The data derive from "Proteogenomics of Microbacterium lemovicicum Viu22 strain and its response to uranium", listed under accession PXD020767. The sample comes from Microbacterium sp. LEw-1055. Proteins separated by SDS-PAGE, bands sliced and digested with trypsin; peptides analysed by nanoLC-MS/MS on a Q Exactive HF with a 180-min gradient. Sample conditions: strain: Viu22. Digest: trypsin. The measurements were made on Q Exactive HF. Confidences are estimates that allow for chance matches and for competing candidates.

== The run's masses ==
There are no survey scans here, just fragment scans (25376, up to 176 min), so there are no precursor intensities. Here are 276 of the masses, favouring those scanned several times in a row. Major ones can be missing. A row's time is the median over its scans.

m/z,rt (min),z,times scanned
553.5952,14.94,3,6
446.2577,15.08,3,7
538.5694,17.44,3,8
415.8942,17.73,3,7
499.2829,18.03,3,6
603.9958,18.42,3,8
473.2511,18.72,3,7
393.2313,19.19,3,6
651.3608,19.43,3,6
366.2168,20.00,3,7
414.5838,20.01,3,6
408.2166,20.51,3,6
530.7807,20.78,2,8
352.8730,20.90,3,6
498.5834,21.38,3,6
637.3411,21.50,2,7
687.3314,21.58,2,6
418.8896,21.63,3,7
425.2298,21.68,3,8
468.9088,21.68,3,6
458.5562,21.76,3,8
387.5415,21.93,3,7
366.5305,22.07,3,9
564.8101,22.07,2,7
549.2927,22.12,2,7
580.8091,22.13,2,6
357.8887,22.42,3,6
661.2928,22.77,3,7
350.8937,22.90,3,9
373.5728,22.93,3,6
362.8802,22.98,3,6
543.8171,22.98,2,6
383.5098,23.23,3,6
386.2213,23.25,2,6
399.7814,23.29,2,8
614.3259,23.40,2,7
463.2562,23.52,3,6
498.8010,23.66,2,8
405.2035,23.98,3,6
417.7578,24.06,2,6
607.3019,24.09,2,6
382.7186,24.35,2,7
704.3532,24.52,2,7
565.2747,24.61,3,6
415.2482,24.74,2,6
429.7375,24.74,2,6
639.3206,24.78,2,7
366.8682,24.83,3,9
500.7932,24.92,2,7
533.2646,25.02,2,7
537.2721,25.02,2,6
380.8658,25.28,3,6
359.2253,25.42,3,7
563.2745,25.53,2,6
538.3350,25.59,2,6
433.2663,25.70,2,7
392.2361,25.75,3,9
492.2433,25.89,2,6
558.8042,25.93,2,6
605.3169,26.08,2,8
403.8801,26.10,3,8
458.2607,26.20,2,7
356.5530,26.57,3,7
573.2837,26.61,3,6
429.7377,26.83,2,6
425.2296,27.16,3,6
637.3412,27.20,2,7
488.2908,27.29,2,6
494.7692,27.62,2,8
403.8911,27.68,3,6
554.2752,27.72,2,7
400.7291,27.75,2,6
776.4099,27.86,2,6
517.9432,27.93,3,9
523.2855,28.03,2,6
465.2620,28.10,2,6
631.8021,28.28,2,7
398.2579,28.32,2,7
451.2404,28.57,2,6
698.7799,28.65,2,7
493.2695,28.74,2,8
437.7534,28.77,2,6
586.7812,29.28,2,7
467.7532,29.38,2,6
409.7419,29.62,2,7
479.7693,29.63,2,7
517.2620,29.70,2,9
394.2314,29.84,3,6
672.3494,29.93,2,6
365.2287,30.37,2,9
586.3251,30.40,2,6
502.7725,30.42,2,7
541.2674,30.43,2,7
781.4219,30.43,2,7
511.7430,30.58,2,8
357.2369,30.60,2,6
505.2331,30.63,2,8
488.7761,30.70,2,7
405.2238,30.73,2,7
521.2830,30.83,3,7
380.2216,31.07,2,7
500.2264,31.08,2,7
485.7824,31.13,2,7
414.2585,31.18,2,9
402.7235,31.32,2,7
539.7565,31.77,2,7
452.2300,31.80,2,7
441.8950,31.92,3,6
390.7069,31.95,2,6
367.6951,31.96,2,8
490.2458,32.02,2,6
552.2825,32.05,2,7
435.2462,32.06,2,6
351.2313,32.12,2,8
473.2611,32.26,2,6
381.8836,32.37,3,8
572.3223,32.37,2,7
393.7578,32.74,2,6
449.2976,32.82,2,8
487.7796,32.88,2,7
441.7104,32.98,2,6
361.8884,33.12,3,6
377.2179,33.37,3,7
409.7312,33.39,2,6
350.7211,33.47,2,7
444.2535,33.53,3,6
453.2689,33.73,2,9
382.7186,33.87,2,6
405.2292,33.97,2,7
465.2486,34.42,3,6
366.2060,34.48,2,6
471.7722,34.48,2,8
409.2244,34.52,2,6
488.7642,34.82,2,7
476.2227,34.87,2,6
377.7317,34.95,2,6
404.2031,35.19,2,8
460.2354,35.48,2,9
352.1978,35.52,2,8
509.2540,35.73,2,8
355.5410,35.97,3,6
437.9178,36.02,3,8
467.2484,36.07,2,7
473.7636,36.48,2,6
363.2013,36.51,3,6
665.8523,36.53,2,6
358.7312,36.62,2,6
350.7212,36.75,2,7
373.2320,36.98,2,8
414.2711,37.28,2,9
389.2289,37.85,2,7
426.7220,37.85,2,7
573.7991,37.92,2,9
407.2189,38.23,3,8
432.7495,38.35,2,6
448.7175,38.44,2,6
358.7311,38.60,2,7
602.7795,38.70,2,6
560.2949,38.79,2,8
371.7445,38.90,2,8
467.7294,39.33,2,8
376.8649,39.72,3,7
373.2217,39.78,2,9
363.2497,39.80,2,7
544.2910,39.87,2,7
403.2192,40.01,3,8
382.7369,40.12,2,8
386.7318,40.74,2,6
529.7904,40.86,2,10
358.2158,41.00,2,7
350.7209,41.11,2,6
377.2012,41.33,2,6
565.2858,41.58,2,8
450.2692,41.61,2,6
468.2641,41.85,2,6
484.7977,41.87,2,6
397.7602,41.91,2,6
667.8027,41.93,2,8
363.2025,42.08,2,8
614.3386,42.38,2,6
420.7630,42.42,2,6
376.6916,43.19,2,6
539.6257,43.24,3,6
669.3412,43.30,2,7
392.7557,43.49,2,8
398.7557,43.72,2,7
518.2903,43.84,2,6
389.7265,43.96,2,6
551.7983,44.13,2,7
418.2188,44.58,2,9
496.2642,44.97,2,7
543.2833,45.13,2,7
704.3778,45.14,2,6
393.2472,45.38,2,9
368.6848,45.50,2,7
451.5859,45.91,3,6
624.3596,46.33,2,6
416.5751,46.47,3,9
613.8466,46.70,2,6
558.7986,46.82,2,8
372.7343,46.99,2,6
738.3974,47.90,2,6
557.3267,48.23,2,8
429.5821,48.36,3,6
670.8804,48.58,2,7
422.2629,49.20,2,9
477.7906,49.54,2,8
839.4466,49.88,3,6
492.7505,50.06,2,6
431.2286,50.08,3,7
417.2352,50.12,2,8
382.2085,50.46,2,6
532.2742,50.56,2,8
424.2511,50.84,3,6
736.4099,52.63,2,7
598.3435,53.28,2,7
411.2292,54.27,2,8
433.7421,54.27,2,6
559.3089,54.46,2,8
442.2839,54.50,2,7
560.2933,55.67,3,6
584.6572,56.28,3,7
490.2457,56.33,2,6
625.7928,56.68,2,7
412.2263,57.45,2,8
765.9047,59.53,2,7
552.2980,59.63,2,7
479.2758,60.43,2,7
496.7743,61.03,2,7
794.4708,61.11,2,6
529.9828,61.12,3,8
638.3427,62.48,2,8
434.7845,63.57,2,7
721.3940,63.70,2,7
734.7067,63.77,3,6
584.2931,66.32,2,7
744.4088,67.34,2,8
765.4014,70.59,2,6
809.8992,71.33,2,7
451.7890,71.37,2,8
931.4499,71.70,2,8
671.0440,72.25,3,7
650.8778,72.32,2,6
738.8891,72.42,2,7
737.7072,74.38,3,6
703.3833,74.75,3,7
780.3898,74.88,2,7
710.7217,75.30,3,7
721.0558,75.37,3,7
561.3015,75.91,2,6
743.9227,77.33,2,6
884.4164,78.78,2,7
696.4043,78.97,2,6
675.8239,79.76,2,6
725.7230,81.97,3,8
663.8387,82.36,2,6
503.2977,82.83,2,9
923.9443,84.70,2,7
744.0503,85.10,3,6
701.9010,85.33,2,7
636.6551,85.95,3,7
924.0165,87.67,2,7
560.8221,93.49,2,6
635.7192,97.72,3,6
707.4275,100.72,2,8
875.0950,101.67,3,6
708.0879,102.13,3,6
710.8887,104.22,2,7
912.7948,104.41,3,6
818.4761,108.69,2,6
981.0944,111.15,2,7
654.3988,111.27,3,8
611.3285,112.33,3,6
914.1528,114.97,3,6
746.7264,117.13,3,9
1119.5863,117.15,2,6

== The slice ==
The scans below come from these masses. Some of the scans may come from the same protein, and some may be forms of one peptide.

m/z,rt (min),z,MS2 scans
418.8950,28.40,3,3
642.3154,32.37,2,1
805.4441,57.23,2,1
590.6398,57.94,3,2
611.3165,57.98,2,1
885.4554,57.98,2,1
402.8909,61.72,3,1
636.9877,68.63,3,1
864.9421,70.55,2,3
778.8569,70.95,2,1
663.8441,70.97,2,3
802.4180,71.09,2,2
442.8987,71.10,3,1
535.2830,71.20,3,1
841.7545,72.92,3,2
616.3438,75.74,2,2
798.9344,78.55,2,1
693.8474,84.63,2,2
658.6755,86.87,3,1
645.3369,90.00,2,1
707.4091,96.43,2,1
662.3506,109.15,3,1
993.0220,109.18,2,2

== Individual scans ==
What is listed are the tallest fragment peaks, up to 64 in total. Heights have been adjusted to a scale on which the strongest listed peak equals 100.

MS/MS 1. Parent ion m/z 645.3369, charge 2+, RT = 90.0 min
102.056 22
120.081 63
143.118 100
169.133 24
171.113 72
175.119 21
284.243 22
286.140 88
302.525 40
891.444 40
Ion assignments: 175.119 -> y1 | 891.444 -> y7 | 171.113 -> b2 | 286.140 -> b3 | 143.118 -> a2
Top hit: GLDLPVYWGNR (0.85)

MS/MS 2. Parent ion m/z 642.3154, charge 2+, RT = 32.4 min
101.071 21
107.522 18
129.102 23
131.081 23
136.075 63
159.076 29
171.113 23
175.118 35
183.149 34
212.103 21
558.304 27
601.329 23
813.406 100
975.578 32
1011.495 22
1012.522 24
Ion assignments: 175.118 -> y1 | 601.329 -> y5 | 813.406 -> y7 | 159.076 -> b2 | 131.081 -> a2 | 212.103 -> int. NP
Top hit: SANPTPDESPLR (0.90)

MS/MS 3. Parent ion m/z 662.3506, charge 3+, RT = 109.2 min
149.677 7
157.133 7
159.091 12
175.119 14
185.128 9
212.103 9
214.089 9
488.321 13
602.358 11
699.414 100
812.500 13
Ion assignments: 175.119 -> y1 | 488.321 -> y4 | 602.358 -> y5 | 699.414 -> y6 | 812.500 -> y7 | 185.128 -> b2 | 157.133 -> a2 | 212.103 -> int. PN | 159.091 -> W immonium
Top hit: IAWDSLIGSDDLPNTIVR (0.90)

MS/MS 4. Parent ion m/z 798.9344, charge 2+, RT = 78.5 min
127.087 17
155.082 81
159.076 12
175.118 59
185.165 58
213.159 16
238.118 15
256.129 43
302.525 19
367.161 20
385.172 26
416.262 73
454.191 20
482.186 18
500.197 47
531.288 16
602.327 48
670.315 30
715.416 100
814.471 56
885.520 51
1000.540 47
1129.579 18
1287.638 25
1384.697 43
Ion assignments: 175.118 -> y1 | 416.262 -> y3 | 531.288 -> y4 | 602.327 -> y5 | 715.416 -> y6 | 814.471 -> y7 | 885.520 -> y8 | 1000.540 -> y9 | 1129.579 -> y10 | 1287.638 -> y12 | 1384.697 -> y13 | 213.159 -> b2 | 185.165 -> a2 | 127.087 -> int. PG-CO | 155.082 -> int. PG | 159.076 -> int. GT | 238.118 -> int. PGT-H2O | 256.129 -> int. PGT | 385.172 -> int. PGTE | 500.197 -> int. PGTED
Top hit: VLPGTEDAVLADIQR (0.99)

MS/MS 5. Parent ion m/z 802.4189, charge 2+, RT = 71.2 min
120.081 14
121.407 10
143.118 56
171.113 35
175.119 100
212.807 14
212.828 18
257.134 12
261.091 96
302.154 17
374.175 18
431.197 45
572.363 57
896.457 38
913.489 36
Ion assignments: 175.119 -> y1 | 572.363 -> y5 | 913.489 -> y8 | 171.113 -> b2 | 302.154 -> b3 | 431.197 -> b4 | 896.457 -> y8-NH3 | 143.118 -> a2 | 261.091 -> int. ME | 374.175 -> int. MEL | 120.081 -> F immonium
Top hit: AVMELFPEDAGLRR (0.90)

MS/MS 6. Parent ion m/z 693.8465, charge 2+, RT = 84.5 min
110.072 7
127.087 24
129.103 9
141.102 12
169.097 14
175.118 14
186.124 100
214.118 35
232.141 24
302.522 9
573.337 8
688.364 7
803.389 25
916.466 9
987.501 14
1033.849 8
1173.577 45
Ion assignments: 175.118 -> y1 | 232.141 -> y2 | 573.337 -> y5 | 688.364 -> y6 | 803.389 -> y7 | 916.466 -> y8 | 987.501 -> y9 | 1173.577 -> y11 | 214.118 -> b2 | 186.124 -> a2
Top hit: NVGEALDDVLEGR (0.99)

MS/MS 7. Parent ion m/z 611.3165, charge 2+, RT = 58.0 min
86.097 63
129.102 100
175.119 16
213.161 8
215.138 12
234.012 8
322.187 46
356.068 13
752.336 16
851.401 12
Ion assignments: 175.119 -> y1 | 322.187 -> y2 | 752.336 -> y5 | 851.401 -> y6 | 215.138 -> a2 | 86.097 -> L/I immonium
Top hit: LEKVWEDFR (0.99)

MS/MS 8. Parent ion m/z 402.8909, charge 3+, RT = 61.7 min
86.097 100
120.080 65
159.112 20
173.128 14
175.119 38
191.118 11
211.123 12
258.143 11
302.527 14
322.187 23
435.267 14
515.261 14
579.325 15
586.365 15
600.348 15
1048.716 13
Ion assignments: 175.119 -> y1 | 322.187 -> y2 | 435.267 -> y3 | 579.325 -> y5 | 515.261 -> b5 | 159.112 -> a2 | 258.143 -> int. LGS | 86.097 -> L/I immonium | 120.080 -> F immonium
Top hit: SVRDGLGSLFR (0.99)

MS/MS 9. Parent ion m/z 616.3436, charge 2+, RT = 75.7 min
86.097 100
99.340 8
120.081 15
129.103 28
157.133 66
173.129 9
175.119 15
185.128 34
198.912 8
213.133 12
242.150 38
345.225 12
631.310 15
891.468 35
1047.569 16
Ion assignments: 175.119 -> y1 | 345.225 -> y3 | 631.310 -> y6 | 891.468 -> y8 | 1047.569 -> y10 | 185.128 -> b2 | 242.150 -> b3 | 157.133 -> a2 | 86.097 -> L/I immonium | 120.081 -> F immonium
Top hit: AIGVFLNGDGIR (0.99)

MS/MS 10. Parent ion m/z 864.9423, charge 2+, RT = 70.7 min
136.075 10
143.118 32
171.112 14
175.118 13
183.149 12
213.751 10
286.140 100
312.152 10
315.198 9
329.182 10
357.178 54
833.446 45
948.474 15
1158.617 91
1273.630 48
Ion assignments: 175.118 -> y1 | 833.446 -> y9 | 948.474 -> y10 | 1158.617 -> y12 | 1273.630 -> y13 | 286.140 -> b3 | 357.178 -> b4 | 329.182 -> a4 | 143.118 -> int. VA-CO | 171.112 -> int. VA
Top hit: ADVAVDPIDGTSLTAAGR (0.90)

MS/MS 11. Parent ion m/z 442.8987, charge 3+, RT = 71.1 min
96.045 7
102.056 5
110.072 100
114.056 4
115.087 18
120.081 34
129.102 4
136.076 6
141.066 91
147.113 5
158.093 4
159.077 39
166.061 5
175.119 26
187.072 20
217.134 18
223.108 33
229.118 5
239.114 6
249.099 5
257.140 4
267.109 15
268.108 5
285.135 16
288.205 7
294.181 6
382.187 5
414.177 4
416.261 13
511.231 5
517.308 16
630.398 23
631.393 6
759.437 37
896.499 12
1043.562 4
Ion assignments: 175.119 -> y1 | 288.205 -> y2 | 416.261 -> y3 | 517.308 -> y4 | 630.398 -> y5 | 759.437 -> y6 | 896.499 -> y7 | 1043.562 -> y8 | 187.072 -> b2 | 158.093 -> y1-NH3 | 159.077 -> a2 | 239.114 -> int. HE-CO | 249.099 -> int. HE-H2O | 257.140 -> int. FH-CO | 267.109 -> int. HE | 285.135 -> int. FH | 382.187 -> int. PFH | 414.177 -> int. FHE | 511.231 -> int. PFHE | 102.056 -> E immonium | 110.072 -> H immonium | 120.081 -> F immonium
Top hit: ADPFHELTQLR (0.99)

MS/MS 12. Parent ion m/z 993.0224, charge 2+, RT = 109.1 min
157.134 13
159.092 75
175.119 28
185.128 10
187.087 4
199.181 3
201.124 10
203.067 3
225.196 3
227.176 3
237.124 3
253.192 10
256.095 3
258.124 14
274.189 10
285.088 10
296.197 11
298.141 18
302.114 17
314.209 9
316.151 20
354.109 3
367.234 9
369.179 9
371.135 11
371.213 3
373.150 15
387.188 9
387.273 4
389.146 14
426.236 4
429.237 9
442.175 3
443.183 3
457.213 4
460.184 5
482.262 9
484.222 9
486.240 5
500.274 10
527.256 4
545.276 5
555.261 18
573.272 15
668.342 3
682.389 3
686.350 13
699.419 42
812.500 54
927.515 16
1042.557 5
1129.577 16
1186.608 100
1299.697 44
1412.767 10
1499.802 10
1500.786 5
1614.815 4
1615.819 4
The same neutral mass as scan 3, in a different charge state and at about the same time. The peaks in common include that scan's b2, y1, y6 and y7.
Ion assignments: 175.119 -> y1 | 274.189 -> y2 | 387.273 -> y3 | 699.419 -> y6 | 812.500 -> y7 | 927.515 -> y8 | 1042.557 -> y9 | 1129.577 -> y10 | 1186.608 -> y11 | 1299.697 -> y12 | 1412.767 -> y13 | 1499.802 -> y14 | 1614.815 -> y15 | 185.128 -> b2 | 371.213 -> b3 | 486.240 -> b4 | 573.272 -> b5 | 686.350 -> b6 | 682.389 -> y6-NH3 | 555.261 -> b5-H2O | 668.342 -> b6-H2O | 157.134 -> a2 | 545.276 -> a5 | 199.181 -> int. LI-CO | 201.124 -> int. SL | 203.067 -> int. DS | 227.176 -> int. LI | 258.124 -> int. AW | 296.197 -> int. SLI-H2O | 298.141 -> int. DSL-H2O | 302.114 -> int. WD | 314.209 -> int. SLI | 316.151 -> int. DSL | 371.135 -> int. WDS-H2O | 373.150 -> int. AWD | 389.146 -> int. WDS | 426.236 -> int. LPNT | 429.237 -> int. DSLI | 460.184 -> int. AWDS | 159.092 -> W immonium | 1615.819 -> y15 13C
Top hit: IAWDSLIGSDDLPNTIVR (0.99)

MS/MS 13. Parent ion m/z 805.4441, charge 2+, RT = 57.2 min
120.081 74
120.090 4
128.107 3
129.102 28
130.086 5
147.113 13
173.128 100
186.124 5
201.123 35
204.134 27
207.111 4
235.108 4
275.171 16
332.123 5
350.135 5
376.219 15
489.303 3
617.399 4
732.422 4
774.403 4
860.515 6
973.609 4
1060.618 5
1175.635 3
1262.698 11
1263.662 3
Ion assignments: 147.113 -> y1 | 204.134 -> y2 | 275.171 -> y3 | 376.219 -> y4 | 489.303 -> y5 | 617.399 -> y6 | 732.422 -> y7 | 860.515 -> y8 | 973.609 -> y9 | 1262.698 -> y12 | 201.123 -> b2 | 129.102 -> y1-H2O | 130.086 -> y1-NH3 | 186.124 -> y2-H2O | 173.128 -> a2 | 207.111 -> int. FS-CO | 235.108 -> int. FS | 332.123 -> int. FSD-H2O | 350.135 -> int. FSD | 120.081 -> F immonium
Top hit: SIFSDSIKDKLTAGK (0.99)

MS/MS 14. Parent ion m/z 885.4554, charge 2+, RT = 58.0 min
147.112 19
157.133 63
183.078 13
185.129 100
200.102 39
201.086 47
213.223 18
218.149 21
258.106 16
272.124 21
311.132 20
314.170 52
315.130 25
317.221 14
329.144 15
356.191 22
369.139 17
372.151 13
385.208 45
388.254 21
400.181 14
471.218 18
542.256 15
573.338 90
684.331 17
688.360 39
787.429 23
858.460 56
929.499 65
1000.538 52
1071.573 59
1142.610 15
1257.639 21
Ion assignments: 147.112 -> y1 | 218.149 -> y2 | 317.221 -> y3 | 388.254 -> y4 | 573.338 -> y7 | 688.360 -> y8 | 787.429 -> y9 | 858.460 -> y10 | 929.499 -> y11 | 1000.538 -> y12 | 1071.573 -> y13 | 1142.610 -> y14 | 1257.639 -> y15 | 185.129 -> b2 | 314.170 -> b3 | 385.208 -> b4 | 157.133 -> a2 | 183.078 -> int. AE-H2O | 200.102 -> int. AQ | 201.086 -> int. AE | 258.106 -> int. DAA | 272.124 -> int. AEA | 311.132 -> int. EAQ-H2O | 315.130 -> int. AQD | 329.144 -> int. EAQ | 400.181 -> int. AEAQ
Top hit: LAEAQDAAAAAVDGGAAVAK (0.99)

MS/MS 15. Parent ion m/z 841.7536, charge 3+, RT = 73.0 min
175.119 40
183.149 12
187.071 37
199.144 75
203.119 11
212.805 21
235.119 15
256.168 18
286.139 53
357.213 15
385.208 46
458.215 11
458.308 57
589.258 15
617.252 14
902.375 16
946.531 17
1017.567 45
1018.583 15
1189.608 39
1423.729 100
Ion assignments: 175.119 -> y1 | 458.308 -> y4 | 946.531 -> y8 | 1017.567 -> y9 | 1189.608 -> y11 | 1423.729 -> y13 | 199.144 -> b2 | 256.168 -> b3 | 385.208 -> b4 | 357.213 -> a4 | 187.071 -> int. GE | 235.119 -> int. HP | 286.139 -> int. VGE
Top hit: VVGEVMGQYHPHGDAPIYDALVR (0.90)

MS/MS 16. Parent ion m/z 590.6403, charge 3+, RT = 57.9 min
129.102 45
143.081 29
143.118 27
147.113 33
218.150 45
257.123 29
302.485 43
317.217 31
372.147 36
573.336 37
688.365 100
The same neutral mass as scan 14, in a different charge state and at about the same time. The peaks in common include that scan's y1, y2, y3, y7 and y8.
Ion assignments: 147.113 -> y1 | 218.150 -> y2 | 317.217 -> y3 | 573.336 -> y7 | 688.365 -> y8 | 129.102 -> y1-H2O | 143.081 -> int. AA | 257.123 -> int. GGAA
Top hit: LAEAQDAAAAAVDGGAAVAK (0.90)

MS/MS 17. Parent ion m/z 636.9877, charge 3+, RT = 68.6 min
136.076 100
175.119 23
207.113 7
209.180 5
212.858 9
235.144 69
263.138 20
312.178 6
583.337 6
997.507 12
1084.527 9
Ion assignments: 175.119 -> y1 | 312.178 -> y2 | 583.337 -> y5 | 997.507 -> y9 | 1084.527 -> y10 | 263.138 -> b2 | 235.144 -> a2 | 136.076 -> Y immonium
Top hit: YVVSFTQSADDLATVHR (0.90)

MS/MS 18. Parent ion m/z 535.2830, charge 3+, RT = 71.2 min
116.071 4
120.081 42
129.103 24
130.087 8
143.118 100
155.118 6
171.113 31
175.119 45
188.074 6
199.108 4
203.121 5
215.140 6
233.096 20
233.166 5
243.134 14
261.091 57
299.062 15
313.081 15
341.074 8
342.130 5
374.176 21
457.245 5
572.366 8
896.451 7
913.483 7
The same neutral mass as scan 5, in a different charge state and at about the same time. Recurring here: scan 5's b2, y1, y5 and y8.
Ion assignments: 175.119 -> y1 | 572.366 -> y5 | 913.483 -> y8 | 457.245 -> y8++ | 171.113 -> b2 | 896.451 -> y8-NH3 | 143.118 -> a2 | 215.140 -> int. EL-CO | 233.096 -> int. ME-CO | 243.134 -> int. EL | 261.091 -> int. ME | 342.130 -> int. PED | 374.176 -> int. MEL | 120.081 -> F immonium
Top hit: AVMELFPEDAGLRR (0.90)

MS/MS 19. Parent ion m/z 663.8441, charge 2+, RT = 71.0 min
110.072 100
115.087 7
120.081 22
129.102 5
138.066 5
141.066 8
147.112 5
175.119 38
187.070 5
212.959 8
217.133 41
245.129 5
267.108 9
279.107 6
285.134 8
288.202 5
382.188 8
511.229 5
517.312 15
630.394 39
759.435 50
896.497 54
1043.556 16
Same neutral mass as scan 11, at another charge and at about the same time. Recurring here: that scan's b2, y1, y2, y4, y5, y6, y7 and y8.
Ion assignments: 175.119 -> y1 | 288.202 -> y2 | 517.312 -> y4 | 630.394 -> y5 | 759.435 -> y6 | 896.497 -> y7 | 1043.556 -> y8 | 187.070 -> b2 | 217.133 -> int. PF-CO | 245.129 -> int. PF | 267.108 -> int. HE | 285.134 -> int. FH | 382.188 -> int. PFH | 511.229 -> int. PFHE | 110.072 -> H immonium | 120.081 -> F immonium
Top hit: ADPFHELTQLR (0.99)

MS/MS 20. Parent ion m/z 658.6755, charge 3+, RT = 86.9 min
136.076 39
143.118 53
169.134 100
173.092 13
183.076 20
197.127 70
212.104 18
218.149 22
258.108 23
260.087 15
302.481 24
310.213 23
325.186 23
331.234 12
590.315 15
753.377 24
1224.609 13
Ion assignments: 218.149 -> y2 | 331.234 -> y3 | 590.315 -> y6 | 753.377 -> y7 | 258.108 -> b3 | 183.076 -> b2-H2O | 173.092 -> a2 | 260.087 -> int. SGD | 310.213 -> int. IPV | 136.076 -> Y immonium
Top hit: EAGIPVIADGGLQYSGDIAK (0.90)

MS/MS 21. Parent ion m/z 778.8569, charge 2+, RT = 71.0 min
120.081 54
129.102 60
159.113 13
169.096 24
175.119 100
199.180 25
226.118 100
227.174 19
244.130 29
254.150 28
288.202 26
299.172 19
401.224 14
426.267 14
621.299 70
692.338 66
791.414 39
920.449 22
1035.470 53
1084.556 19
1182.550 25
Ion assignments: 175.119 -> y1 | 621.299 -> y5 | 692.338 -> y6 | 791.414 -> y7 | 920.449 -> y8 | 1035.470 -> y9 | 1182.550 -> y10 | 244.130 -> b3 | 169.096 -> b2-H2O | 226.118 -> b3-H2O | 159.113 -> a2 | 120.081 -> F immonium
Top hit: VSGMFDEVAPAYDR (0.99)

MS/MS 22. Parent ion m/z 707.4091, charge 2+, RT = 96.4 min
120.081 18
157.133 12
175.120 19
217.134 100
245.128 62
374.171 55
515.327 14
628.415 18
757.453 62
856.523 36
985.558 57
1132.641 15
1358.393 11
Ion assignments: 175.120 -> y1 | 515.327 -> y5 | 628.415 -> y6 | 757.453 -> y7 | 856.523 -> y8 | 985.558 -> y9 | 1132.641 -> y10 | 157.133 -> a2 | 217.134 -> int. PF-CO | 245.128 -> int. PF | 374.171 -> int. PFE | 120.081 -> F immonium
Top hit: LAPFEVEIVAVAR (0.99)

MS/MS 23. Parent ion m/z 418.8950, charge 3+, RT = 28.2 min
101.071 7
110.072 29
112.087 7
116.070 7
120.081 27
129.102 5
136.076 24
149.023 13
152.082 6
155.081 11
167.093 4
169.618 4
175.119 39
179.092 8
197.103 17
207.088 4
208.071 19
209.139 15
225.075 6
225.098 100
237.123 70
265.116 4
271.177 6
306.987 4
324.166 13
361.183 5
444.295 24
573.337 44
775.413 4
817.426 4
Ion assignments: 175.119 -> y1 | 361.183 -> y3 | 225.098 -> b2 | 324.166 -> b3 | 817.426 -> y7-NH3 | 207.088 -> b2-H2O | 197.103 -> a2 | 155.081 -> int. PG | 110.072 -> H immonium | 112.087 -> R-NH3 immonium | 120.081 -> F immonium
Top hit: SHVPGFLRGER (0.90)

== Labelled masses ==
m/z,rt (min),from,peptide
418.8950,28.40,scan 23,SHVPGFLRGER
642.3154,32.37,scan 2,SANPTPDESPLR
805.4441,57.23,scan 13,SIFSDSIKDKLTAGK
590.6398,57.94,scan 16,LAEAQDAAAAAVDGGAAVAK
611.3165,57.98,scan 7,LEKVWEDFR
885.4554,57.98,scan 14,LAEAQDAAAAAVDGGAAVAK
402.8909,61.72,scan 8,SVRDGLGSLFR
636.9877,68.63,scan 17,YVVSFTQSADDLATVHR
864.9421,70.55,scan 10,ADVAVDPIDGTSLTAAGR
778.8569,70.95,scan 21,VSGMFDEVAPAYDR
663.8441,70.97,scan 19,ADPFHELTQLR
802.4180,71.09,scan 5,AVMELFPEDAGLRR
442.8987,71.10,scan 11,ADPFHELTQLR
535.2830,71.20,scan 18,AVMELFPEDAGLRR
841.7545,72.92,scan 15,VVGEVMGQYHPHGDAPIYDALVR
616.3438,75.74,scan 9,AIGVFLNGDGIR
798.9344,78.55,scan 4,VLPGTEDAVLADIQR
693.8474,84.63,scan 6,NVGEALDDVLEGR
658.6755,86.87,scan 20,EAGIPVIADGGLQYSGDIAK
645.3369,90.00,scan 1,GLDLPVYWGNR
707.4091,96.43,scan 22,LAPFEVEIVAVAR
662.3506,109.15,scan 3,IAWDSLIGSDDLPNTIVR
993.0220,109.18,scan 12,IAWDSLIGSDDLPNTIVR